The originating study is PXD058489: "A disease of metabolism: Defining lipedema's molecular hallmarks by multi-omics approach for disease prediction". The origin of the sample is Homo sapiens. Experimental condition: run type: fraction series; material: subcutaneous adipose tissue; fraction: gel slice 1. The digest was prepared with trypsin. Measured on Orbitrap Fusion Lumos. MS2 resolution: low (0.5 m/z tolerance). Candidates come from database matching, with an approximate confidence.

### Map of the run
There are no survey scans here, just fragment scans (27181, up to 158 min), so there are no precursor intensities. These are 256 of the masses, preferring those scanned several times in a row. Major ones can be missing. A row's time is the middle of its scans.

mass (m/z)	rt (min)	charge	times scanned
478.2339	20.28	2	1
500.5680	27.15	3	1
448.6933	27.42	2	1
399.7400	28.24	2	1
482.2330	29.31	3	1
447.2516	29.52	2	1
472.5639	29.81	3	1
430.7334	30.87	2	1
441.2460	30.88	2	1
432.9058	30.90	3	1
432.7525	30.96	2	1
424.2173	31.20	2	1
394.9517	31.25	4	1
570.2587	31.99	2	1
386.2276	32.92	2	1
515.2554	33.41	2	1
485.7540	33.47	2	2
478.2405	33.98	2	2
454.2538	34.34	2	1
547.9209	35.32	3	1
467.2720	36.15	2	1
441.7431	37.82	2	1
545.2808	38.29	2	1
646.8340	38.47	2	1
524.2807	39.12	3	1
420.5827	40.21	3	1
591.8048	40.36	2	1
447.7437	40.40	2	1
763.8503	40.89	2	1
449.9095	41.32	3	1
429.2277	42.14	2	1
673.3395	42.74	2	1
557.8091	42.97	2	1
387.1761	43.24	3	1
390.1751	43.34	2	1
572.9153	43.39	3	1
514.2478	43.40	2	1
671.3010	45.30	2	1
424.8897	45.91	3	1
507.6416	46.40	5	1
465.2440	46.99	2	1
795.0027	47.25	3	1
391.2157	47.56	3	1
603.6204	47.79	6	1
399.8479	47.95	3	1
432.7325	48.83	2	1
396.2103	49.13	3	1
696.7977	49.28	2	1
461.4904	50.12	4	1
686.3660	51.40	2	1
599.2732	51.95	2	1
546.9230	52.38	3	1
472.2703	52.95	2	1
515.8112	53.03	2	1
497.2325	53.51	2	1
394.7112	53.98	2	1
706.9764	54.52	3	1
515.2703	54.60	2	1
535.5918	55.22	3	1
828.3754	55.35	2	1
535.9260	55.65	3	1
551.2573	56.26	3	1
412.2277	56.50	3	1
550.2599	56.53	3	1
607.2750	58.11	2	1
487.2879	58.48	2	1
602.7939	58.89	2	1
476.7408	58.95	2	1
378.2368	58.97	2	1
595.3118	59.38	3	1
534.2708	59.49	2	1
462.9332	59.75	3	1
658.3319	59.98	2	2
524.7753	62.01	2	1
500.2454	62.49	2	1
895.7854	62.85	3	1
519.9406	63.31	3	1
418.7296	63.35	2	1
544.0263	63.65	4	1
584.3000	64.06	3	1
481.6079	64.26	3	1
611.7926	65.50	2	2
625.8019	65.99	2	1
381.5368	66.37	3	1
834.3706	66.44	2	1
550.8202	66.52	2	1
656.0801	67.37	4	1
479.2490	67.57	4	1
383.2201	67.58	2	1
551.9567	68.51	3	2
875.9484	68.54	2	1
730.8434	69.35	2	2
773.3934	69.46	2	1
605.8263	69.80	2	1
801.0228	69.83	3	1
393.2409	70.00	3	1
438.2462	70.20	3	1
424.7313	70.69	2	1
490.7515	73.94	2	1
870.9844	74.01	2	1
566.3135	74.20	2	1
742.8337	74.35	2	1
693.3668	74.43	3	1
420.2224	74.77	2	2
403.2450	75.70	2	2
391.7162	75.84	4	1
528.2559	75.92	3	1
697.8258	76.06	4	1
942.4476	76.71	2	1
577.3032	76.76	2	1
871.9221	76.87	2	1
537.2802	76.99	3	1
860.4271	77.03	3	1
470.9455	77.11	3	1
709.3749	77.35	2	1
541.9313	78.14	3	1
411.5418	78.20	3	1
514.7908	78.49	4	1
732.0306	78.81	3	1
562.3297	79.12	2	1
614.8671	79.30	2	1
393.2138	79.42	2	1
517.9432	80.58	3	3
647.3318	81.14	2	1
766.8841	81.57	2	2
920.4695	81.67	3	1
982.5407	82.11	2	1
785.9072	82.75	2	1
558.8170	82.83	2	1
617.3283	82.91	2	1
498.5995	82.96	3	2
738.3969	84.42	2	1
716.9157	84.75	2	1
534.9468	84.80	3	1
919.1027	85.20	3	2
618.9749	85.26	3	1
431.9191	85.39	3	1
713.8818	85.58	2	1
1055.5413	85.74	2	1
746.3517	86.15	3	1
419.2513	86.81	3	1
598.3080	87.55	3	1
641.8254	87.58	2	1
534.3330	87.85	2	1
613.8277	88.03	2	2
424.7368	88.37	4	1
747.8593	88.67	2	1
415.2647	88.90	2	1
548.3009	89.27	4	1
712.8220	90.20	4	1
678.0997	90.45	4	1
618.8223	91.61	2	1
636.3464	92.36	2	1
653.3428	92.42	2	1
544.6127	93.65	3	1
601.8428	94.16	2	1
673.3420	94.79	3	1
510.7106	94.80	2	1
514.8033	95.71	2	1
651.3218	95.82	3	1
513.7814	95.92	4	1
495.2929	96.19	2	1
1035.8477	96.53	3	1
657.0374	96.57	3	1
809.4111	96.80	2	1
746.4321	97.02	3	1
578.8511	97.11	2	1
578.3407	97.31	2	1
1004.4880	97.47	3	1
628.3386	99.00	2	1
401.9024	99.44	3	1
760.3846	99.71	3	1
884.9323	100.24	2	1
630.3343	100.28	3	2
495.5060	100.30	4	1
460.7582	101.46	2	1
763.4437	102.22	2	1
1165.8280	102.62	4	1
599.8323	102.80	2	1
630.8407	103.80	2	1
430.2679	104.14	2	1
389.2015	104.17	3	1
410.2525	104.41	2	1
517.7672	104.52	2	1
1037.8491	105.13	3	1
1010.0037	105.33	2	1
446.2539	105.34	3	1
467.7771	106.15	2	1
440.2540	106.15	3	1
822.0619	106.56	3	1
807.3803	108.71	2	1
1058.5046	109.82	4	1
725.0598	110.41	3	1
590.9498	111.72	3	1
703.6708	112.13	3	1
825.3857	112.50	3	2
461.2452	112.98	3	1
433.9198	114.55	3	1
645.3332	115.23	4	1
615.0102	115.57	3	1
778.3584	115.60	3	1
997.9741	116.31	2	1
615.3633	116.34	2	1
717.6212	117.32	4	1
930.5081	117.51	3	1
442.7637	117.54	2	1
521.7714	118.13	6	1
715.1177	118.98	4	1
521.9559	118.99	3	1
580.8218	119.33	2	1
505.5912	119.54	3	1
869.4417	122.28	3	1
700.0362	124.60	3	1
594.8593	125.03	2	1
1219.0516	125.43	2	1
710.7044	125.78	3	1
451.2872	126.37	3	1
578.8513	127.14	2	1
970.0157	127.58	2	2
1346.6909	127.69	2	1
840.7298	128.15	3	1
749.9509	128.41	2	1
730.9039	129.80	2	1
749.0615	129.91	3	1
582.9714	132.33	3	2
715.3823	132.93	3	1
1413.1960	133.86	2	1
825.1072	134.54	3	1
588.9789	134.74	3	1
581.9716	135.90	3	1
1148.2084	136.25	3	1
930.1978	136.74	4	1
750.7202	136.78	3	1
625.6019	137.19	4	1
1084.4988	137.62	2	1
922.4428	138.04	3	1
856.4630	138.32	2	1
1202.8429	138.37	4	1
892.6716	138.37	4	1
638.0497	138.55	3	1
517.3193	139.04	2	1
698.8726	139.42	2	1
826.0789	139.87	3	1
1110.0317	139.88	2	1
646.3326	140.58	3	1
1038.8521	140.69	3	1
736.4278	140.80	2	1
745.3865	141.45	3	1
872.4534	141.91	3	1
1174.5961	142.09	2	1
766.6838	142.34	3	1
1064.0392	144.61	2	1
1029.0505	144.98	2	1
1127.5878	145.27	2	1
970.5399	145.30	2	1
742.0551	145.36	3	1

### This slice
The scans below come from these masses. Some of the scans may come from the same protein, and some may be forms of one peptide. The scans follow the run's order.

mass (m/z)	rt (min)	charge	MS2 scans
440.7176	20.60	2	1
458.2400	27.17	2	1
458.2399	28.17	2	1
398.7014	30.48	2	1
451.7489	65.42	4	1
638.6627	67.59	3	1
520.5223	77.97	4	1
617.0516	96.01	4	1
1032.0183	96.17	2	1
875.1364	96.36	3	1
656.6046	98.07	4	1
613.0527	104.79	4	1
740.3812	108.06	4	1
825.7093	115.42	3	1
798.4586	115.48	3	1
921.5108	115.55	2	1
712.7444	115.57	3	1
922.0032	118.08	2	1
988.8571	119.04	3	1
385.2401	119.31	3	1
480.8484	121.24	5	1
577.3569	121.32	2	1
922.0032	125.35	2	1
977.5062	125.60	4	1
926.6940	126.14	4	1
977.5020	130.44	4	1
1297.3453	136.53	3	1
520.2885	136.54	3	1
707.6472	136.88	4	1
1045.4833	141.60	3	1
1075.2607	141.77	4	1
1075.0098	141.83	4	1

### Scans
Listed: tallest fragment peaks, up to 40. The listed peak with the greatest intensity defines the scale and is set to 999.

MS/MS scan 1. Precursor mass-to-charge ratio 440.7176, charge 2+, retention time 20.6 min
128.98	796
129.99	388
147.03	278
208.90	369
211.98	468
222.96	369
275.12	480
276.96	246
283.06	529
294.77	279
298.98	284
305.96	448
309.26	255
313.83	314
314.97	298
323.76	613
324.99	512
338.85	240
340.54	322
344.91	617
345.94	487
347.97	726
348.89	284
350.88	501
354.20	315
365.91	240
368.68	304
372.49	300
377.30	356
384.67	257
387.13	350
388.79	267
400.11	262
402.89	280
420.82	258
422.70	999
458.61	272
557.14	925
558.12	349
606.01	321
Annotation: 147.03 (y1+ +K); 275.12 (y3+ +AG); 557.14 (y6+ +PNA); 323.76 (b3+ +DAH); 420.82 (b4+ +P); 606.01 (b6+ +NA); 305.96 (b3-H2O+); 402.89 (b4-H2O+); 558.12 (y6+ iso1)
What it could be:
- DAHPNAAGK, secure, 99%
Source protein: Ankyrin-1 (ANK1, P16157)

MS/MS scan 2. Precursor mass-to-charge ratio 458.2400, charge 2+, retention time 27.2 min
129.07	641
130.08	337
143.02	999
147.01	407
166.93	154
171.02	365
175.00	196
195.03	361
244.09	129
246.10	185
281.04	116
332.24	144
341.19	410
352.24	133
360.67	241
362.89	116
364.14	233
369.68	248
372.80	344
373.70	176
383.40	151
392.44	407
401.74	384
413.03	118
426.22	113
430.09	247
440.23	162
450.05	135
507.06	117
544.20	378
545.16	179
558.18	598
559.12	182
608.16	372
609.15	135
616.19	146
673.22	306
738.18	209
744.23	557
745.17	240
Annotation: 147.01 (y1+ +K); 246.10 (y2+ +V); 507.06 (y4+ +NM(ox)); 608.16 (y5+ +T); 401.74 (y7++ +GH); 171.02 (b2+ +IG); 129.07 (y1-H2O+); 143.02 (a2+); 609.15 (y5+ iso1)
What it could be:
- IGHTNM(ox)VK, secure, 99%
Source protein: Ankyrin-1 (ANK1, P16157)

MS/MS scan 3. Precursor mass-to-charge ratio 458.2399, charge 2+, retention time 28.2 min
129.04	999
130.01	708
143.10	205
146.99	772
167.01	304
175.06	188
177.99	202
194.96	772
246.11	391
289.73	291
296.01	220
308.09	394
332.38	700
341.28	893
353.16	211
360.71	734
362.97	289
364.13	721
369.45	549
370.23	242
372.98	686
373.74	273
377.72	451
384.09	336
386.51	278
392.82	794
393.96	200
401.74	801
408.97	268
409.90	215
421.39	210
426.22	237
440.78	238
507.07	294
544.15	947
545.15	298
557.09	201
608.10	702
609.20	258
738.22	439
Same precursor as scan 2. Recurring here: scan 2's y1+, y2+, y4+, y5+ and y7++.
Annotation: 146.99 (y1+ +K); 246.11 (y2+ +V); 507.07 (y4+ +NM(ox)); 608.10 (y5+ +T); 372.98 (y6++ +H); 401.74 (y7++ +G); 308.09 (b3+ +IGH); 408.97 (b4+ +T); 129.04 (y1-H2O+); 143.10 (a2+); 609.20 (y5+ iso1)
What it could be:
- IGHTNM(ox)VK, secure, 99%
Source protein: Ankyrin-1 (ANK1, P16157)

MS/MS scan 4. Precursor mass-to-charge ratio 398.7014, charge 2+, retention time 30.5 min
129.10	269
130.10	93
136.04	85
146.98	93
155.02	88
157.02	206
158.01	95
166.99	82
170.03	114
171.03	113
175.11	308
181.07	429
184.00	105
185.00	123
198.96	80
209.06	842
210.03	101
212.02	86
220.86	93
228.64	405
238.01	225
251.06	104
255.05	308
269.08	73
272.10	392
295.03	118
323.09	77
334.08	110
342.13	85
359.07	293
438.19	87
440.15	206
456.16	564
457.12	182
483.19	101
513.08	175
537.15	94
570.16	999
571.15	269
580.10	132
Annotation: 175.11 (y1+ +R); 272.10 (y2+ +P); 359.07 (y3+ +S); 456.16 (y4+ +P); 228.64 (y4++); 513.08 (y5+ +G); 570.16 (y6+ +G); 334.08 (y7++ +P); 157.02 (y1-H2O+); 255.05 (y2-NH3+); 209.06 (b2-H2O+); 323.09 (b4-H2O+); 198.96 (a2+); 438.19 (b5+ or y4-H2O+); 457.12 (y4+ iso1); 571.15 (y6+ iso1)
What it could be:
- EPGGPSPR, secure, 99%
Source protein: Phosphoribosylformylglycinamidine synthase (PFAS, O15067)

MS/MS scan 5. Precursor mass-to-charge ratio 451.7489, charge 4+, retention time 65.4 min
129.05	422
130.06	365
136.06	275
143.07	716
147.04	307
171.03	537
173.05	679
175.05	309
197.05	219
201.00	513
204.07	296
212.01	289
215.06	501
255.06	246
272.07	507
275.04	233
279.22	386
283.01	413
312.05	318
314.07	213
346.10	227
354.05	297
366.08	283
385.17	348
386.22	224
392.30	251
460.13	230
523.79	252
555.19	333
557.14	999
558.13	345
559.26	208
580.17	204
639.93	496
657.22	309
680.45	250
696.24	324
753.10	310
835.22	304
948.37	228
Compared with scan 1, this peptide measures about 923.55 Da heavier. Recurring here: scan 1's y1+, y3+ and y6+.
Annotation: 147.04 (y1+ +K); 204.07 (y2+ +G); 275.04 (y3+ +A); 346.10 (y4+ +A); 460.13 (y5+ +N); 557.14 (y6+ +P); 279.22 (y6++); 639.93 (y12++); 696.24 (y13++ +L); 753.10 (y14++ +L); 171.03 (b2+ +VA); 129.05 (y1-H2O+); 143.07 (a2+); 272.07 (a3+); 558.13 (y6+ iso1)
What it could be:
- VAELLLERDAHPNAAGK, secure, 99%
Source protein: Ankyrin-1 (ANK1, P16157)

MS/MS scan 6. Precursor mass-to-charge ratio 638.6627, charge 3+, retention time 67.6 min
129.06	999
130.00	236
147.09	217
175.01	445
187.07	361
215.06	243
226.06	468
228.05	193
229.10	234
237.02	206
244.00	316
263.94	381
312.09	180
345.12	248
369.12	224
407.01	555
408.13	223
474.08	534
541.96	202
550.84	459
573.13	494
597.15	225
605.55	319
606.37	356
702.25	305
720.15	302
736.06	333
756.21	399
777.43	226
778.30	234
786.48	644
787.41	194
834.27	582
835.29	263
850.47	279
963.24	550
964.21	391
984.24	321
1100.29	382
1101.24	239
Annotation: 175.01 (y1+ +R); 345.12 (y3+ +VA); 474.08 (y4+ +E); 573.13 (y5+ +V); 720.15 (y6+ +F); 834.27 (y7+ +N); 963.24 (y8+ +E); 1100.29 (y9+ +H); 550.84 (y9++); 736.06 (y12++ +LEQ); 786.48 (y13++ +T); 850.47 (y14++ +K); 215.06 (b2+ +VD); 228.05 (y2-H2O+); 777.43 (y13-H2O++); 187.07 (a2+); 541.96 (y9-H2O++ or y9-NH3++); 835.29 (y7+ iso1); 964.21 (y8+ iso1); 1101.24 (y9+ iso1)
What it could be:
- VDKTLEQHENFVEVAR, secure, 99%
Source protein: Ankyrin-1 (ANK1, P16157)

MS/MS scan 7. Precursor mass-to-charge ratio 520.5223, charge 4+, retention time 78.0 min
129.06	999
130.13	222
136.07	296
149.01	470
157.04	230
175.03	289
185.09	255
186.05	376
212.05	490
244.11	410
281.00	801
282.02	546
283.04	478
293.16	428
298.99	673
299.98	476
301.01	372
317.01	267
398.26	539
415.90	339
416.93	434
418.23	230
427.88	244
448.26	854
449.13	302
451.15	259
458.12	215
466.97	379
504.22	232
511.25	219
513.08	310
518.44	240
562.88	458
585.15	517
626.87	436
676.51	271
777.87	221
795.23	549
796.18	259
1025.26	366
Annotation: 175.03 (y1+ +R); 317.01 (y3+ +AA); 448.26 (y4+ +M); 585.15 (y5+ +H); 293.16 (y5++); 795.23 (y7+ +PL); 398.26 (y7++); 1025.26 (y9+ +ET); 562.88 (y10++ +V); 626.87 (y11++ +K); 418.23 (y11+++); 676.51 (y12++ +V); 451.15 (y12+++); 518.44 (y14+++ +SN); 129.06 (b2+ +GA); 427.88 (b5+ +SPN(deam)); 298.99 (y3-H2O+); 157.04 (y1-H2O+ or b4++); 449.13 (y4+ iso1); 796.18 (y7+ iso1)
What it could be:
- GASPN(deam)VSNVKVETPLHMAAR, outside chance, 20%
- GASPNVSN(deam)VKVETPLHMAAR, outside chance, 20%
- another sequence or form, uncertain, 60%
The site of the modification is ambiguous.
Source protein: Ankyrin-1 (ANK1, P16157), if the peptide is right

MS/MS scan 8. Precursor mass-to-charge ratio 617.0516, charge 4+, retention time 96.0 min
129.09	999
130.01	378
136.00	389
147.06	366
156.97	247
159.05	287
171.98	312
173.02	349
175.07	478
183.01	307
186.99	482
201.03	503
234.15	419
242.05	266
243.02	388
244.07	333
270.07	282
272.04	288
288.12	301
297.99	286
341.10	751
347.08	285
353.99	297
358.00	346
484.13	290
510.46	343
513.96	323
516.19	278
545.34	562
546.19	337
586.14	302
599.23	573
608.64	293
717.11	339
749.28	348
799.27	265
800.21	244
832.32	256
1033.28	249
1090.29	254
Annotation: 147.06 (y1+ +K); 234.15 (y2+ +S); 347.08 (y3+ +I); 484.13 (y4+ +H); 599.23 (y5+ +D); 799.27 (y7+ +EA); 1033.28 (y9+ +SM(ox)); 1090.29 (y10+ +G); 717.11 (b13++); 129.09 (y1-H2O+); 297.99 (b2-H2O+); 288.12 (a2+); 159.05 (immonium W)
What it could be:
- EWIKPIM(ox)FSGGIGSM(ox)EADHISK, probable, 90%
Source protein: Phosphoribosylformylglycinamidine synthase (PFAS, O15067)

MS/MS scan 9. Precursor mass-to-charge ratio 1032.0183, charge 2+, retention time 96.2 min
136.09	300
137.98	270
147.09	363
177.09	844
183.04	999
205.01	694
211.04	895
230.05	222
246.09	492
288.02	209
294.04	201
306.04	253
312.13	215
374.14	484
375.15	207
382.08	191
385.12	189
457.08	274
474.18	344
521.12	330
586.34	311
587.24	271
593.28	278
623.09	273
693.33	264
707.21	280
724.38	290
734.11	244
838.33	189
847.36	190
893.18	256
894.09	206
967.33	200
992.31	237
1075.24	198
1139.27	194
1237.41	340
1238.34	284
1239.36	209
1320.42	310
Annotation: 147.09 (y1+ +K); 246.09 (y2+ +V); 474.18 (y4+ +EV); 587.24 (y5+ +L); 724.38 (y6+ +H); 838.33 (y7+ +N); 967.33 (y8+ +E); 1237.41 (y11+ +AAQ); 205.01 (b2+ +GF); 306.04 (b3+ +T); 457.08 (y4-NH3+); 288.02 (b3-H2O+); 385.12 (b4-H2O+); 177.09 (a2+); 136.09 (immonium Y); 1238.34 (y11+ iso1)
What it could be:
- GFTPLYM(ox)AAQENHLEVVK, secure, 99%
Source protein: Ankyrin-1 (ANK1, P16157) (or a close relative)

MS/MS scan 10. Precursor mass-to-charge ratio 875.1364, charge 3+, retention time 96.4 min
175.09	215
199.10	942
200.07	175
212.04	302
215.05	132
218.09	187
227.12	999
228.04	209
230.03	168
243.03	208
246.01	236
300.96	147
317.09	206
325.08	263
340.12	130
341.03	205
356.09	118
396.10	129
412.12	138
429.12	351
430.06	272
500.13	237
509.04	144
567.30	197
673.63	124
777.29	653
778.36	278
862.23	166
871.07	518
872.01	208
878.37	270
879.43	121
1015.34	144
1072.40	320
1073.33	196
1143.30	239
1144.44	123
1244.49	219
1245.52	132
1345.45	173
Annotation: 175.09 (y1+ +R); 246.01 (y2+ +A); 317.09 (y3+ +A); 567.30 (y5+ +HI); 777.29 (y7+ +PL); 878.37 (y8+ +T); 1015.34 (y9+ +H); 1072.40 (y10+ +G); 1143.30 (y11+ +A); 1244.49 (y12+ +T); 1345.45 (y13+ +T); 673.63 (y13++); 871.07 (y17++); 227.12 (b2+ +LL); 340.12 (b3+ +L); 412.12 (y4-H2O+); 199.10 (a2+); 778.36 (y7+ iso1); 879.43 (y8+ iso1); 1073.33 (y10+ iso1); 1144.44 (y11+ iso1); 1245.52 (y12+ iso1)
What it could be:
- LLLENNAN(deam)PNLATTAGHTPLHIAAR, outside chance, 15%
- LLLEN(deam)NANPNLATTAGHTPLHIAAR, outside chance, 10%
- LLLENN(deam)ANPNLATTAGHTPLHIAAR, outside chance, 10%
- another sequence or form, favoured, 65%
The site of the modification is ambiguous.
Source protein: Ankyrin-1 (ANK1, P16157), if the peptide is right

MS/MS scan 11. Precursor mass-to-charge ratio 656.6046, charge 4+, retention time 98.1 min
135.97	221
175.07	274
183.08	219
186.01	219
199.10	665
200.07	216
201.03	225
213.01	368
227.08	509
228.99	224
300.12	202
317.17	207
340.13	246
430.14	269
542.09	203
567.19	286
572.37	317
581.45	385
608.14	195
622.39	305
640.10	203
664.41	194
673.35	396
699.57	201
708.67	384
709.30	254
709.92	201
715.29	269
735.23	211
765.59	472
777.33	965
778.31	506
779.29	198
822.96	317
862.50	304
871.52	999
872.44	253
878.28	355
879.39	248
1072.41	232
Annotation: 175.07 (y1+ +R); 317.17 (y3+ +AA); 430.14 (y4+ +I); 567.19 (y5+ +H); 777.33 (y7+ +PL); 878.28 (y8+ +T); 1072.41 (y10+ +GH); 572.37 (y11++ +A); 673.35 (y13++ +TT); 708.67 (y14++ +A); 765.59 (y15++ +L); 822.96 (y16++ +N(deam)); 871.52 (y17++ +P); 581.45 (y17+++); 227.08 (b2+ +LL); 340.13 (b3+ +L); 640.10 (b12++); 228.99 (y2-NH3+); 300.12 (y3-NH3+); 664.41 (y13-H2O++); 199.10 (a2+); 778.31 (y7+ iso1); 879.39 (y8+ iso1)
What it could be:
- LLLENNANPN(deam)LATTAGHTPLHIAAR, outside chance, 35%
- another sequence or form, favoured, 65%
Source protein: Ankyrin-1 (ANK1, P16157), if the peptide is right

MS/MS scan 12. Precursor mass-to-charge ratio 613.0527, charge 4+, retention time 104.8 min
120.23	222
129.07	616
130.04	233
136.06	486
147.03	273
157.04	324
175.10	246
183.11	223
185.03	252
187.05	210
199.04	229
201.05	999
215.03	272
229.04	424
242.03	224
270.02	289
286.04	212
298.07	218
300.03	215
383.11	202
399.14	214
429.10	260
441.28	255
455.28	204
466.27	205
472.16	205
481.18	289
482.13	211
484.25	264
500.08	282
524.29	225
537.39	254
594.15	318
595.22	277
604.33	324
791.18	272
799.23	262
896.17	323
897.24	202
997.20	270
Compared with scan 8, the neutral mass is about 16.00 Da lighter. Recurring here: that scan's y1+, y4+ and y7+.
Annotation: 147.03 (y1+ +K); 484.25 (y4+ +HIS); 799.23 (y7+ +EAD); 594.15 (y11++); 429.10 (b3+ +EWI); 129.07 (y1-H2O+); 298.07 (b2-H2O+); 120.23 (immonium F)
What it could be:
- EWIKPIM(ox)FSGGIGSMEADHISK, favoured, 80%
- EWIKPIMFSGGIGSM(ox)EADHISK, outside chance, 10%
The site of the modification is ambiguous.
Source protein: Phosphoribosylformylglycinamidine synthase (PFAS, O15067)

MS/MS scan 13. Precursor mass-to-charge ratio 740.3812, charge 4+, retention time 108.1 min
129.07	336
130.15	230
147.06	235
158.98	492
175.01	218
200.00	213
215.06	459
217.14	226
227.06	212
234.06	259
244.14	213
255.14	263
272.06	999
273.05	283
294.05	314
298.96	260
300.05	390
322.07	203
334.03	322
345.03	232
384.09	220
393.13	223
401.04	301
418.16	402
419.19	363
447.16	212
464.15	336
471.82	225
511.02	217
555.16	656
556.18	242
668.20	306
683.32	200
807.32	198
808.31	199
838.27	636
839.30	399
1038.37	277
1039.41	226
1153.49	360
Annotation: 147.06 (y1+ +K); 234.06 (y2+ +S); 418.16 (y4+ +AL); 555.16 (y5+ +H); 668.20 (y6+ +L); 838.27 (y8+ +VA); 1038.37 (y10+ +TV); 1153.49 (y11+ +D); 300.05 (b2+ +WI); 401.04 (b3+ +T); 471.82 (b7++); 129.07 (y1-H2O+); 272.06 (a2+); 158.98 (immonium W); 556.18 (y5+ iso1); 1039.41 (y10+ iso1)
What it could be:
- WITK(carb)QQNAQGGFSSTQDTVVALHALSK, outside chance, 35%
- another sequence or form, favoured, 65%
Source protein: Alpha-2-macroglobulin (A2M, P01023), if the peptide is right

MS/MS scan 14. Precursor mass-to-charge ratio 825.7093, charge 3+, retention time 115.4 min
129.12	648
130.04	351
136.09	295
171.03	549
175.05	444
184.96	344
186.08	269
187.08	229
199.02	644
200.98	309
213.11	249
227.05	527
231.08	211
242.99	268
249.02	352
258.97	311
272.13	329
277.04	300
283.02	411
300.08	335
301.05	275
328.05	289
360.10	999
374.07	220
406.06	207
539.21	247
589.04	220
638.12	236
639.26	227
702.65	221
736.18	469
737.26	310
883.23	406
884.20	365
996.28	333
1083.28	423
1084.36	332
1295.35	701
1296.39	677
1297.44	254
Annotation: 175.05 (y1+ +R); 360.10 (y3+ +GQ); 589.04 (y5+ +ND); 736.18 (y6+ +F); 883.23 (y7+ +F); 996.28 (y8+ +L); 1083.28 (y9+ +S); 1295.35 (y11+ +PD); 199.02 (b2+ +TP); 328.05 (b3+ +E); 171.03 (a2+); 300.08 (a3+); 1084.36 (y9+ iso1); 1296.39 (y11+ iso1)
What it could be:
- TPEFEEFN(deam)GKPDSLFFNDGQR, uncertain, 40%
- another sequence or form, uncertain, 60%
Source protein: Anoctamin-6 (ANO6, Q4KMQ2), if the peptide is right

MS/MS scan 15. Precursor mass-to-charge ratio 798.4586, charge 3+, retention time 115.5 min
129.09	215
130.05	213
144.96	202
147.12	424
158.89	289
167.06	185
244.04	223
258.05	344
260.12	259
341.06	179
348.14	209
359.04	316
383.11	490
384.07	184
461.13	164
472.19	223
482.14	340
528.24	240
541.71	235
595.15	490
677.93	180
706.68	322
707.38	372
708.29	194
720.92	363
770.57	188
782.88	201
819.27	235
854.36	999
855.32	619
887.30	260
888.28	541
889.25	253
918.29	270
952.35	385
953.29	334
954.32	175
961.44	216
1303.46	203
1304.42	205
Annotation: 147.12 (y1+ +K); 260.12 (y2+ +I); 472.19 (y4+ +VL); 854.36 (y8+); 383.11 (y11+++ +GHV); 144.96 (b2+ +SG); 258.05 (b3+ +L); 359.04 (b4+ +T); 819.27 (b8+); 918.29 (b9+ +V); 1303.46 (b13+); 720.92 (b14++ +H); 770.57 (b15++ +V); 129.09 (y1-H2O+); 341.06 (b4-H2O+); 952.35 (b19-H2O++); 961.44 (b19++ or a10+); 855.32 (y8+ iso1); 1304.42 (b13+ iso1)
What it could be:
- SGLTPLHLVAQEGHVPVADVLIK, secure, 99%
Source protein: Ankyrin-1 (ANK1, P16157)

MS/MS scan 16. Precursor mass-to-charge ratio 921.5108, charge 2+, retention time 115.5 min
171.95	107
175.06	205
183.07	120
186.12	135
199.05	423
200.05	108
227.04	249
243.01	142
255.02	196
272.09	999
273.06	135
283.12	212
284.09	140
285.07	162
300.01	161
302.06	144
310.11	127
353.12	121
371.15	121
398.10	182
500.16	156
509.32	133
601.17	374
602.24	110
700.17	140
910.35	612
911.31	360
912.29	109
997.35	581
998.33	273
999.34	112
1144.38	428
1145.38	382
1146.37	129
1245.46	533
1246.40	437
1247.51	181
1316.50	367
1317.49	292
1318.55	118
Annotation: 175.06 (y1+ +R); 272.09 (y2+ +P); 500.16 (y4+ +VE); 601.17 (y5+ +T); 700.17 (y6+ +V); 910.35 (y8+ +PI); 997.35 (y9+ +S); 1144.38 (y10+ +F); 1245.46 (y11+ +T); 1316.50 (y12+ +A); 227.04 (b2+ +LL); 398.10 (b4+ +GN); 255.02 (y2-NH3+); 199.05 (a2+); 602.24 (y5+ iso1); 911.31 (y8+ iso1); 998.33 (y9+ iso1); 1145.38 (y10+ iso1); 1246.40 (y11+ iso1); 1317.49 (y12+ iso1)
What it could be:
- LLGNQATFSPIVTVEPR, secure, 99%
Source protein: Ankyrin-1 (ANK1, P16157)

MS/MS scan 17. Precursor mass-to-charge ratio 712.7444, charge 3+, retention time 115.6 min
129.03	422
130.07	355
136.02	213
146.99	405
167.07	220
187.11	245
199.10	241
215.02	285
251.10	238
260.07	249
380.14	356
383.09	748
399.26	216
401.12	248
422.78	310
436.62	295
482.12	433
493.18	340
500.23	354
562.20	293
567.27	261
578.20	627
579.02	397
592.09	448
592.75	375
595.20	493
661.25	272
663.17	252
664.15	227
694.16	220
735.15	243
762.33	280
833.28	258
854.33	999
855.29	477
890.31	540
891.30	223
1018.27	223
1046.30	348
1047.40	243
Compared with scan 15, the neutral mass is about 257.14 Da lighter. Shared peaks include that scan's y1+, y2+, y8+ and y11+++. Shifted by that mass, divided by the ion's charge: scan 15's b8+ to 562.20 (b5+ here), b9+ to 661.25 (b6+ here), b13+ to 1046.30 (b10+ here), b14++ to 592.09 (b11++ here).
Annotation: 146.99 (y1+ +K); 260.07 (y2+ +I); 187.11 (y3++ +L); 854.33 (y8+); 383.09 (y11+++ +GHV); 1018.27 (y19++); 199.10 (b2+ +TP); 562.20 (b5+ +LHL); 661.25 (b6+ +V); 1046.30 (b10+); 592.09 (b11++ +H); 833.28 (b16++); 129.03 (y1-H2O+); 855.29 (y8+ iso1); 1047.40 (b10+ iso1)
What it could be:
- TPLHLVAQEGHVPVADVLIK, secure, 99%
Source protein: Ankyrin-1 (ANK1, P16157)

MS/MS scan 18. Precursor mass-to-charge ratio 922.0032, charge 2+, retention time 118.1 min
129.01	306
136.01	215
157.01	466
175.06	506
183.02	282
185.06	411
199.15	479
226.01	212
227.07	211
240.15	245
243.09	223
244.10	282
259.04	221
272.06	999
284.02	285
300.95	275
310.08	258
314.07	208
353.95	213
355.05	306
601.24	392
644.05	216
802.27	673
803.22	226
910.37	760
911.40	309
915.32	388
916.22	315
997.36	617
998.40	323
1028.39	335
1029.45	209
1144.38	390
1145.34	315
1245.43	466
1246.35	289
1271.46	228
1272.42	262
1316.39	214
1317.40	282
Relative to scan 16, this peptide measures about 0.98 Da heavier. The peaks in common include that scan's y1+, y2+, y5+, y8+, y9+, y10+, y11+ and y12+.
Annotation: 175.06 (y1+ +R); 272.06 (y2+ +P); 601.24 (y5+ +TVE); 910.37 (y8+ +PIV); 997.36 (y9+ +S); 1144.38 (y10+ +F); 1245.43 (y11+ +T); 1316.39 (y12+ +A); 284.02 (b3+ +LLG); 157.01 (y1-H2O+); 915.32 (b9-H2O+); 199.15 (a2+); 911.40 (y8+ iso1); 998.40 (y9+ iso1); 1145.34 (y10+ iso1); 1246.35 (y11+ iso1)
What it could be:
- LLGN(deam)QATFSPIVTVEPR, favoured, 75%
- LLGNQ(deam)ATFSPIVTVEPR, outside chance, 15%
The site of the modification is ambiguous.
Source protein: Ankyrin-1 (ANK1, P16157)

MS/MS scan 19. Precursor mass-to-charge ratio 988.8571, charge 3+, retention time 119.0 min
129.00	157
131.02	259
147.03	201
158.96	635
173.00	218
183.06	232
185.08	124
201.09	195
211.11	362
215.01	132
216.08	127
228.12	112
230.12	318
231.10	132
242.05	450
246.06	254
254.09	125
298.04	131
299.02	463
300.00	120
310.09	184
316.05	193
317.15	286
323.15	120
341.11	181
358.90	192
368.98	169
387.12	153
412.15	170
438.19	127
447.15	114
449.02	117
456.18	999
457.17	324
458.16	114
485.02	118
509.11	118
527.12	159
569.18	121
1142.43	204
Annotation: 147.03 (y1+ +K); 246.06 (y2+ +V); 456.18 (y4+ +PI); 569.18 (y5+ +L); 158.96 (b2+ +TG); 230.12 (b3+ +A); 317.15 (b4+ +S); 129.00 (y1-H2O+); 228.12 (y2-H2O+); 341.11 (y3-H2O+); 438.19 (y4-H2O+); 299.02 (b4-H2O+); 412.15 (b5-H2O+); 527.12 (b6-H2O+); 131.02 (a2+); 457.17 (y4+ iso1)
What it could be:
- TGASIDAVTESGLTPLHVASFM(ox)GHLPIVK, probable, 90%
Source protein: Ankyrin-1 (ANK1, P16157)

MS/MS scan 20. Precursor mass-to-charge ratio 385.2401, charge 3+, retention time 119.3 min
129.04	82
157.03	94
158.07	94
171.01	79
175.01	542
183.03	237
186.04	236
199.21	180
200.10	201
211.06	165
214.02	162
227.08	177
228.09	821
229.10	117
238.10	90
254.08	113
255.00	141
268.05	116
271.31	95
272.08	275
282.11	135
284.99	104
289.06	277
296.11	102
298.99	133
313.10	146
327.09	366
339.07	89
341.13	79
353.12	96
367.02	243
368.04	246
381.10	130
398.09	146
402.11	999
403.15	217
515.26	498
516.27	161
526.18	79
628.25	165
Annotation: 175.01 (y1+ +R); 403.15 (y3+ +VE); 628.25 (y5+ +KP); 228.09 (b2+ +QV); 284.99 (b3+ +G); 398.09 (b4+ +L); 526.18 (b5+ +K); 157.03 (y1-H2O+); 211.06 (b2-NH3+); 268.05 (b3-NH3+); 381.10 (b4-NH3+); 200.10 (a2+)
What it could be:
- QVGLKKPVER, probable, 95%
Source protein: Filamin-A-interacting protein 1 (FILIP1, Q7Z7B0)

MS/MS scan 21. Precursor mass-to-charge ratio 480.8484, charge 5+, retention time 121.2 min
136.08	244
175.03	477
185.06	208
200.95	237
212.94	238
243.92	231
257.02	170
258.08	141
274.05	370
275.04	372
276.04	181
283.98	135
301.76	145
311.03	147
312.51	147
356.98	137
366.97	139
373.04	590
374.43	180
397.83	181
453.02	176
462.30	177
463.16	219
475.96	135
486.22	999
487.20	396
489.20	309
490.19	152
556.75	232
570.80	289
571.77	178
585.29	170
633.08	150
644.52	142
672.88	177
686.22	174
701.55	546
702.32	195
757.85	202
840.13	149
Annotation: 175.03 (y1+ +R); 274.05 (y2+ +V); 373.04 (y3+ +V); 486.22 (y4+ +L); 585.29 (y5+ +V); 686.22 (y6+ +T); 275.04 (b2+ +HH); 840.13 (b7+); 489.20 (b8++ +H); 570.80 (b9++ +Y); 644.52 (b10++ +F); 672.88 (b11++ +G); 701.55 (b12++ +G); 757.85 (b13++ +L); 257.02 (b2-H2O+ or y2-NH3+); 136.08 (immonium Y); 487.20 (y4+ iso1)
What it could be:
- HHSDLYSHYFGGLAETVLVVR, secure, 99%
Source protein: Amine oxidase [copper-containing] 3 (AOC3, Q16853)

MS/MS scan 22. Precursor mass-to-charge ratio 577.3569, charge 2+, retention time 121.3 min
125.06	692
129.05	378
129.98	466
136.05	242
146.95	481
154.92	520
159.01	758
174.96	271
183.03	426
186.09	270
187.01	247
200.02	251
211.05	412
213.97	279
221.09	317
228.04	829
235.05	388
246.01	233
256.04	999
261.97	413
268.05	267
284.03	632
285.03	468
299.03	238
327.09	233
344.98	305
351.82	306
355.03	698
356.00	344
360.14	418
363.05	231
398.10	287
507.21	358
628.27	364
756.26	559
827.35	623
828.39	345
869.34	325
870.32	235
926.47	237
Same neutral mass as scan 20, at another charge, but 2 min later. The peaks in common include scan 20's b2+, b4+, y1+ and y5+.
Annotation: 174.96 (y1+ +R); 628.27 (y5+); 756.26 (y6+ +K); 869.34 (y7+ +L); 926.47 (y8+ +G); 228.04 (b2+ +QV); 398.10 (b4+ +GL); 211.05 (b2-NH3+); 268.05 (b3-NH3+); 200.02 (a2+)
What it could be:
- QVGLKKPVER, secure, 99%
Source protein: Filamin-A-interacting protein 1 (FILIP1, Q7Z7B0)

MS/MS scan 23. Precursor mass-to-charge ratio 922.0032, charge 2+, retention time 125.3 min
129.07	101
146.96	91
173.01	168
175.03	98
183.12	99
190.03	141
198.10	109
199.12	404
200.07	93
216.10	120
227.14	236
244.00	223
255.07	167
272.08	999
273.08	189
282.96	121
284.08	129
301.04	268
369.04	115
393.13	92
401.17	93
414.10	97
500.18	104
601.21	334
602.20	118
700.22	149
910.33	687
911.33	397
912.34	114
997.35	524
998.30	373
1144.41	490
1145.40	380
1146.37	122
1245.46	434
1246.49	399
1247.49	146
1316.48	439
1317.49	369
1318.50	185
Against scan 16, this peptide measures about 0.98 Da heavier. Shared peaks include scan 16's y4+, y5+, y6+, y8+, y9+, y10+, y11+ and y12+.
Annotation: 175.03 (y1+ +R); 272.08 (y2+ +P); 401.17 (y3+ +E); 500.18 (y4+ +V); 601.21 (y5+ +T); 700.22 (y6+ +V); 910.33 (y8+ +PI); 997.35 (y9+ +S); 1144.41 (y10+ +F); 1245.46 (y11+ +T); 1316.48 (y12+ +A); 227.14 (b2+ +LL); 284.08 (b3+ +G); 255.07 (y2-NH3+); 199.12 (a2+); 602.20 (y5+ iso1); 911.33 (y8+ iso1); 998.30 (y9+ iso1); 1145.40 (y10+ iso1); 1246.49 (y11+ iso1); 1317.49 (y12+ iso1)
What it could be:
- LLGN(deam)QATFSPIVTVEPR, favoured, 75%
- LLGNQ(deam)ATFSPIVTVEPR, outside chance, 15%
The site of the modification is ambiguous.
Source protein: Ankyrin-1 (ANK1, P16157)

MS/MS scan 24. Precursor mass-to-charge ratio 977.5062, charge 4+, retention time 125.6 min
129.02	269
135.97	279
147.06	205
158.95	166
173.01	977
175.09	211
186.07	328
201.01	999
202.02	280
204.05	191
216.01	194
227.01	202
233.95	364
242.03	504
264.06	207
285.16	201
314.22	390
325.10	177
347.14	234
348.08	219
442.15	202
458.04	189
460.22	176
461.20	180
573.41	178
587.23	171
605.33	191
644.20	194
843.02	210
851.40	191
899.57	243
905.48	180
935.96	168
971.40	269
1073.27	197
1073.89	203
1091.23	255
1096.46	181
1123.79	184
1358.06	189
Annotation: 147.06 (y1+ +K); 233.95 (y2+ +S); 347.14 (y3+ +L); 460.22 (y4+ +L); 573.41 (y5+ +L); 843.02 (y16++); 899.57 (y17++ +L); 1073.27 (y20++ +PLH); 1123.79 (y21++ +T); 201.01 (b2+ +SL); 314.22 (b3+ +L); 442.15 (b4+ +Q); 605.33 (b5+ +Y); 129.02 (y1-H2O+); 216.01 (y2-H2O+); 587.23 (b5-H2O+); 173.01 (a2+); 644.20 (b6-H2O+ or y6+); 135.97 (immonium Y)
What it could be:
- SLLQYGGSANAESVQGVTPLHLAAQ(deam)EGHAEM(ox)VALLLSK, favoured, 65%
- SLLQYGGSANAESVQGVTPLHLAAQEGHAEM(ox)VALLLSK selected as M+1, outside chance, 5%
- another sequence or form, outside chance, 30%
Either deamidation, or the instrument picked a heavier isotope.
Source protein: Ankyrin-1 (ANK1, P16157), if the peptide is right

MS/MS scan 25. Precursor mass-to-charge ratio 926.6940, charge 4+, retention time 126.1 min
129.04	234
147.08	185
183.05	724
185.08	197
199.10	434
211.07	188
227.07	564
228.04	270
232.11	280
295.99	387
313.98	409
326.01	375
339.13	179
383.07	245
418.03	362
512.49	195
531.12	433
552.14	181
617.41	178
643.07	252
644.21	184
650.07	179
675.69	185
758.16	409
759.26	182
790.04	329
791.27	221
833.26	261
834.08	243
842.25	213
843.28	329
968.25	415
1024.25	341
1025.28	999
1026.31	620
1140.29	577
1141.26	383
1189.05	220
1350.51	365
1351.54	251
Annotation: 232.11 (y2+ +GR); 418.03 (y4+ +GE); 531.12 (y5+ +L); 758.16 (y7+ +NI); 968.25 (y9+ +PI); 1025.28 (y10+ +G); 1140.29 (y11+ +N(deam)); 1350.51 (y13+ +PL); 675.69 (y13++); 643.07 (b5+); 790.04 (b6+ +F); 1024.25 (b8+ +PH); 512.49 (b8++); 617.41 (b10++ +PI); 842.25 (b14++); 552.14 (b9-H2O++); 833.26 (b14-H2O++); 759.26 (y7+ iso1); 1026.31 (y10+ iso1); 1141.26 (y11+ iso1); 1351.54 (y13+ iso1)
What it could be:
- M(ox)TEQHFPHPIQSFSPESMPEPLN(deam)GPINILGEGR, uncertain, 40%
- another sequence or form, uncertain, 60%
Source protein: Phosphoribosylformylglycinamidine synthase (PFAS, O15067), if the peptide is right

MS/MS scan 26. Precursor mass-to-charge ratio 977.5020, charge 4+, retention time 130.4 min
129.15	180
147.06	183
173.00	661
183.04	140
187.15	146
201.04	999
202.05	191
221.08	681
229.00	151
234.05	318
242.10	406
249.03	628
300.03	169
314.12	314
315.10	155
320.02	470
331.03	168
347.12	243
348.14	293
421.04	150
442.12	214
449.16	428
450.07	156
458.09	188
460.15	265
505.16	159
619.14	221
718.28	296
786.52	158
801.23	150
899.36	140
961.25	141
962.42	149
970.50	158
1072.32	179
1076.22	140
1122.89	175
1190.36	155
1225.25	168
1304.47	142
Annotation: 147.06 (y1+ +K); 234.05 (y2+ +S); 347.12 (y3+ +L); 460.15 (y4+ +L); 1072.32 (y20++); 1122.89 (y21++ +T); 801.23 (y23+++ +GV); 201.04 (b2+ +SL); 314.12 (b3+ +L); 442.12 (b4+ +Q); 1225.25 (b36+++); 183.04 (b2-H2O+); 173.00 (a2+)
What it could be:
- SLLQYGGSAN(deam)AESVQGVTPLHLAAQEGHAEM(ox)VALLLSK, uncertain, 60%
- SLLQYGGSANAESVQ(deam)GVTPLHLAAQEGHAEM(ox)VALLLSK, outside chance, 15%
- another sequence or form, outside chance, 25%
The site of the modification is ambiguous.
Source protein: Ankyrin-1 (ANK1, P16157), if the peptide is right

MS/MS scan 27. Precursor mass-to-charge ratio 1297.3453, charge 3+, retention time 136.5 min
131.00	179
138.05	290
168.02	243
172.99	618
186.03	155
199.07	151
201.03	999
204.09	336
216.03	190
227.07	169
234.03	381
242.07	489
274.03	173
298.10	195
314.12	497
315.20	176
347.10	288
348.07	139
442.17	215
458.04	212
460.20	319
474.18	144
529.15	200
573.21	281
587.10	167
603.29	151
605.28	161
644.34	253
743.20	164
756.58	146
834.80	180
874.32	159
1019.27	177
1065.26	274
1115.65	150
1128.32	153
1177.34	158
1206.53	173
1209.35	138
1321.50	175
Annotation: 234.03 (y2+ +SK); 347.10 (y3+ +L); 460.20 (y4+ +L); 573.21 (y5+ +L); 644.34 (y6+ +A); 874.32 (y8+ +MV); 834.80 (y16++); 201.03 (b2+ +SL); 314.12 (b3+ +L); 442.17 (b4+ +Q); 605.28 (b5+ +Y); 216.03 (y2-H2O+); 172.99 (a2+)
What it could be:
- SLLQYGGSANAESVQGVTPLHLAAQEGHAEMVALLLSK, probable, 90%
Source protein: Ankyrin-1 (ANK1, P16157)

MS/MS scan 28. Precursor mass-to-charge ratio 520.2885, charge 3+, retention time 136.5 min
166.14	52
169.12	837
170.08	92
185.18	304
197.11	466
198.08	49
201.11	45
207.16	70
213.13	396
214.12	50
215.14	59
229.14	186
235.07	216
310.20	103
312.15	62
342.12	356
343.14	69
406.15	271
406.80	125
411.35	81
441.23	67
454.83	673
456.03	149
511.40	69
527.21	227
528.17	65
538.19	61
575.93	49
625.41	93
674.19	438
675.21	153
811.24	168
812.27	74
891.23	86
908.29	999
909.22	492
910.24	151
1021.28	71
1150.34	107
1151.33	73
Annotation: 185.18 (y3++ +HGR); 527.21 (y5+ +AS); 674.19 (y6+ +F); 811.24 (y7+ +H); 406.15 (y7++); 908.29 (y8+ +P); 454.83 (y8++); 1021.28 (y9+ +I); 511.40 (y9++); 1150.34 (y10+ +E); 575.93 (y10++); 625.41 (y11++ +V); 197.11 (b2+ +PV); 310.20 (b3+ +I); 538.19 (b5+ +VE); 891.23 (y8-NH3+); 411.35 (y11-H2O+++); 169.12 (a2+); 528.17 (y5+ iso1); 675.21 (y6+ iso1); 812.27 (y7+ iso1); 909.22 (y8+ iso1); 1151.33 (y10+ iso1)
What it could be:
- PVIVEIPHFASHGR, secure, 99%
Source protein: Ankyrin-1 (ANK1, P16157)

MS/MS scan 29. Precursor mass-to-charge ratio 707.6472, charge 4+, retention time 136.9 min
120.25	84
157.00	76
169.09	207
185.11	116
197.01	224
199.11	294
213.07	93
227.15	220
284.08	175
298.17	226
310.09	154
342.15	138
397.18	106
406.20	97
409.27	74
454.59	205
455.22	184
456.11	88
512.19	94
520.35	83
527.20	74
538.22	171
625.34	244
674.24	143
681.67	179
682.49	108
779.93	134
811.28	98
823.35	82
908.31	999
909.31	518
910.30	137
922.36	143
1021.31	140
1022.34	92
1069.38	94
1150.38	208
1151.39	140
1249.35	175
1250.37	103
Compared with scan 28, this peptide measures about 1268.72 Da heavier. The peaks in common include that scan's y6+, y7+, y7++, y8+, y8++, y9+, y10+ and y11++.
Annotation: 185.11 (y3++ +HGR); 527.20 (y5+ +AS); 674.24 (y6+ +F); 811.28 (y7+ +H); 406.20 (y7++); 908.31 (y8+ +P); 454.59 (y8++); 1021.31 (y9+ +I); 1150.38 (y10+ +E); 1249.35 (y11+ +V); 625.34 (y11++); 681.67 (y12++ +I); 779.93 (y14++ +PV); 520.35 (y14+++); 823.35 (y15++ +S); 227.15 (b2+ +II); 298.17 (b3+ +A); 922.36 (b10+); 1069.38 (b11+ +F); 157.00 (y1-H2O+); 199.11 (a2+); 909.31 (y8+ iso1); 1022.34 (y9+ iso1); 1151.39 (y10+ iso1); 1250.37 (y11+ iso1)
What it could be:
- IIALGPTGAQFLSPVIVEIPHFASHGR, secure, 99%
Source protein: Ankyrin-1 (ANK1, P16157)

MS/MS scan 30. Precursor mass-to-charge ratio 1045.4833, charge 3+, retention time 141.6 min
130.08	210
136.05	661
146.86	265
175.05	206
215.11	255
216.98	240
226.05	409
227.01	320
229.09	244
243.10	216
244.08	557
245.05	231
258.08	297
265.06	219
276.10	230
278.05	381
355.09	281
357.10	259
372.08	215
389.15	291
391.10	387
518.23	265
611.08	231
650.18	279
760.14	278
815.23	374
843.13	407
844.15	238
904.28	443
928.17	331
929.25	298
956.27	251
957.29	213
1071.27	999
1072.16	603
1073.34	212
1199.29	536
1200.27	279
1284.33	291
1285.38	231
Annotation: 146.86 (y1+ +K); 276.10 (y2+ +E); 389.15 (y3+ +L); 518.23 (y4+ +E); 760.14 (y6+ +LE); 904.28 (y8+ +GS); 244.08 (b2+ +SR); 843.13 (b7+); 956.27 (b8+ +L); 1071.27 (b9+ +D); 1199.29 (b10+ +Q); 258.08 (y2-H2O+); 372.08 (y3-NH3+); 226.05 (b2-H2O+); 136.05 (immonium Y); 844.15 (b7+ iso1); 1072.16 (b9+ iso1); 1200.27 (b10+ iso1)
What it could be:
- SRYGESYLDQILN(deam)GM(ox)DEELGSLEELEK, uncertain, 40%
- another sequence or form, uncertain, 60%
Source protein: Ankyrin-1 (ANK1, P16157), if the peptide is right

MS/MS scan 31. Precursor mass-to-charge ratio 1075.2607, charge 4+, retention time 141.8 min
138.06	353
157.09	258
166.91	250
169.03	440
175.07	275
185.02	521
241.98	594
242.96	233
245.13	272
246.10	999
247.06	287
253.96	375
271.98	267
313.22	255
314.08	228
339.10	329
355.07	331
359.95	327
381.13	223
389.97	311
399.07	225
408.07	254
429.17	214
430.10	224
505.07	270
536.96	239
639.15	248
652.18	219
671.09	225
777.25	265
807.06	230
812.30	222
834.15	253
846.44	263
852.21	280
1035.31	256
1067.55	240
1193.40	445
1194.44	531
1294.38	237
Annotation: 175.07 (y1+ +R); 246.10 (y2+ +A); 846.44 (y15++); 408.07 (b3+ +EYD); 536.96 (b4+ +E); 652.18 (b5+ +D); 852.21 (b7+ +SL); 157.09 (y1-H2O+); 389.97 (b3-H2O+); 834.15 (b7-H2O+)
What it could be:
- EYDEDSLIPSSPATETSDNISPVASPVHTGFLVSFM(ox)VDAR selected as M+1, uncertain, 60%
- another sequence or form, uncertain, 40%
Source protein: Ankyrin-1 (ANK1, P16157), if the peptide is right

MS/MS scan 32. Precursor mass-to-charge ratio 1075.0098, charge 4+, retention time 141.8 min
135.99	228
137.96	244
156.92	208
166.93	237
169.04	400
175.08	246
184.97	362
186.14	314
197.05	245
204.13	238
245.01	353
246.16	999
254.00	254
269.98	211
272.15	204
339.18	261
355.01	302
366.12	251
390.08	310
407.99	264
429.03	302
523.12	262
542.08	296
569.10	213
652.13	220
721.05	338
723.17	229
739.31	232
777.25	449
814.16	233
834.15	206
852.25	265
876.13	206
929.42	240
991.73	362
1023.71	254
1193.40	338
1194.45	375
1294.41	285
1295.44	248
Annotation: 175.08 (y1+ +R); 246.16 (y2+ +A); 1023.71 (y19++); 407.99 (b3+ +EYD); 652.13 (b5+ +ED); 739.31 (b6+ +S); 852.25 (b7+ +L); 156.92 (y1-H2O+); 390.08 (b3-H2O+); 834.15 (b7-H2O+); 135.99 (immonium Y)
What it could be:
- EYDEDSLIPSSPATETSDNISPVASPVHTGFLVSFM(ox)VDAR, uncertain, 60%
- another sequence or form, uncertain, 40%
Source protein: Ankyrin-1 (ANK1, P16157), if the peptide is right

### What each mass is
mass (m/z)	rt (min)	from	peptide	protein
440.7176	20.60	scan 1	DAHPNAAGK	ANK1
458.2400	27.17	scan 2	IGHTNM(ox)VK	ANK1
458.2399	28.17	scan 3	IGHTNM(ox)VK	ANK1
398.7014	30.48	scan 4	EPGGPSPR	PFAS
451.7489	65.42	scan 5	VAELLLERDAHPNAAGK	ANK1
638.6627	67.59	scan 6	VDKTLEQHENFVEVAR	ANK1
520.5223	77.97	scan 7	GASPN(deam)VSNVKVETPLHMAAR (only a guess)	ANK1, if the peptide is right
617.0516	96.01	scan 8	EWIKPIM(ox)FSGGIGSM(ox)EADHISK	PFAS
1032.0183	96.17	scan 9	GFTPLYM(ox)AAQENHLEVVK	ANK1 (or a close relative)
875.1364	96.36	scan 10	LLLENNAN(deam)PNLATTAGHTPLHIAAR (only a guess)	ANK1, if the peptide is right
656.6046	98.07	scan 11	LLLENNANPN(deam)LATTAGHTPLHIAAR (only a guess)	ANK1, if the peptide is right
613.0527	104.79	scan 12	EWIKPIM(ox)FSGGIGSMEADHISK (site uncertain)	PFAS
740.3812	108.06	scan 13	WITK(carb)QQNAQGGFSSTQDTVVALHALSK (only a guess)	A2M, if the peptide is right
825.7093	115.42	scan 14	TPEFEEFN(deam)GKPDSLFFNDGQR (only a guess)	ANO6, if the peptide is right
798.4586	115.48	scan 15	SGLTPLHLVAQEGHVPVADVLIK	ANK1
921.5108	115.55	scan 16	LLGNQATFSPIVTVEPR	ANK1
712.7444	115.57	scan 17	TPLHLVAQEGHVPVADVLIK	ANK1
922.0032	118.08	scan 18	LLGN(deam)QATFSPIVTVEPR (site uncertain)	ANK1
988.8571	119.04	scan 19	TGASIDAVTESGLTPLHVASFM(ox)GHLPIVK	ANK1
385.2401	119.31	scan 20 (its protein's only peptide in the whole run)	QVGLKKPVER	FILIP1 (rests on one peptide)
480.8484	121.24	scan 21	HHSDLYSHYFGGLAETVLVVR	AOC3
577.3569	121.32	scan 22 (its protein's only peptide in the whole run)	QVGLKKPVER	FILIP1 (rests on one peptide)
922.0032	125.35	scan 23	LLGN(deam)QATFSPIVTVEPR (site uncertain)	ANK1
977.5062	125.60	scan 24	SLLQYGGSANAESVQGVTPLHLAAQ(deam)EGHAEM(ox)VALLLSK (uncertain)	ANK1, if the peptide is right
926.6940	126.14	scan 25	M(ox)TEQHFPHPIQSFSPESMPEPLN(deam)GPINILGEGR (only a guess)	PFAS, if the peptide is right
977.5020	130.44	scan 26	SLLQYGGSAN(deam)AESVQGVTPLHLAAQEGHAEM(ox)VALLLSK (uncertain)	ANK1, if the peptide is right
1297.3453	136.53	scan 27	SLLQYGGSANAESVQGVTPLHLAAQEGHAEMVALLLSK	ANK1
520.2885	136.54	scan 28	PVIVEIPHFASHGR	ANK1
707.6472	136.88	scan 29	IIALGPTGAQFLSPVIVEIPHFASHGR	ANK1
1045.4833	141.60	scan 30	SRYGESYLDQILN(deam)GM(ox)DEELGSLEELEK (only a guess)	ANK1, if the peptide is right
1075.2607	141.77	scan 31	EYDEDSLIPSSPATETSDNISPVASPVHTGFLVSFM(ox)VDAR selected as M+1 (uncertain)	ANK1, if the peptide is right
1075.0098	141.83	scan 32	EYDEDSLIPSSPATETSDNISPVASPVHTGFLVSFM(ox)VDAR (uncertain)	ANK1, if the peptide is right

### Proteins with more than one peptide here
- Scans 1, 2, 3, 5, 6, 9, 15, 16, 17, 18, 19, 23, 27, 28 and 29: 12 peptides of Ankyrin-1 (ANK1, P16157). These scans cover residues 111-128, 393-421, 480-487, 551-567, 620-657, 667-689, 975-1001, 1121-1137 and 1266-1281 of its 1881 residues. 1 of the peptides could also come from a close relative. Scans 7, 10, 11, 24, 26, 30, 31 and 32 may belong here too.
- Scans 4, 8 and 12: 2 peptides of Phosphoribosylformylglycinamidine synthase (PFAS, O15067). These scans cover residues 419-440 and 1057-1064 of its 1338 residues. Scan 25 may belong here too.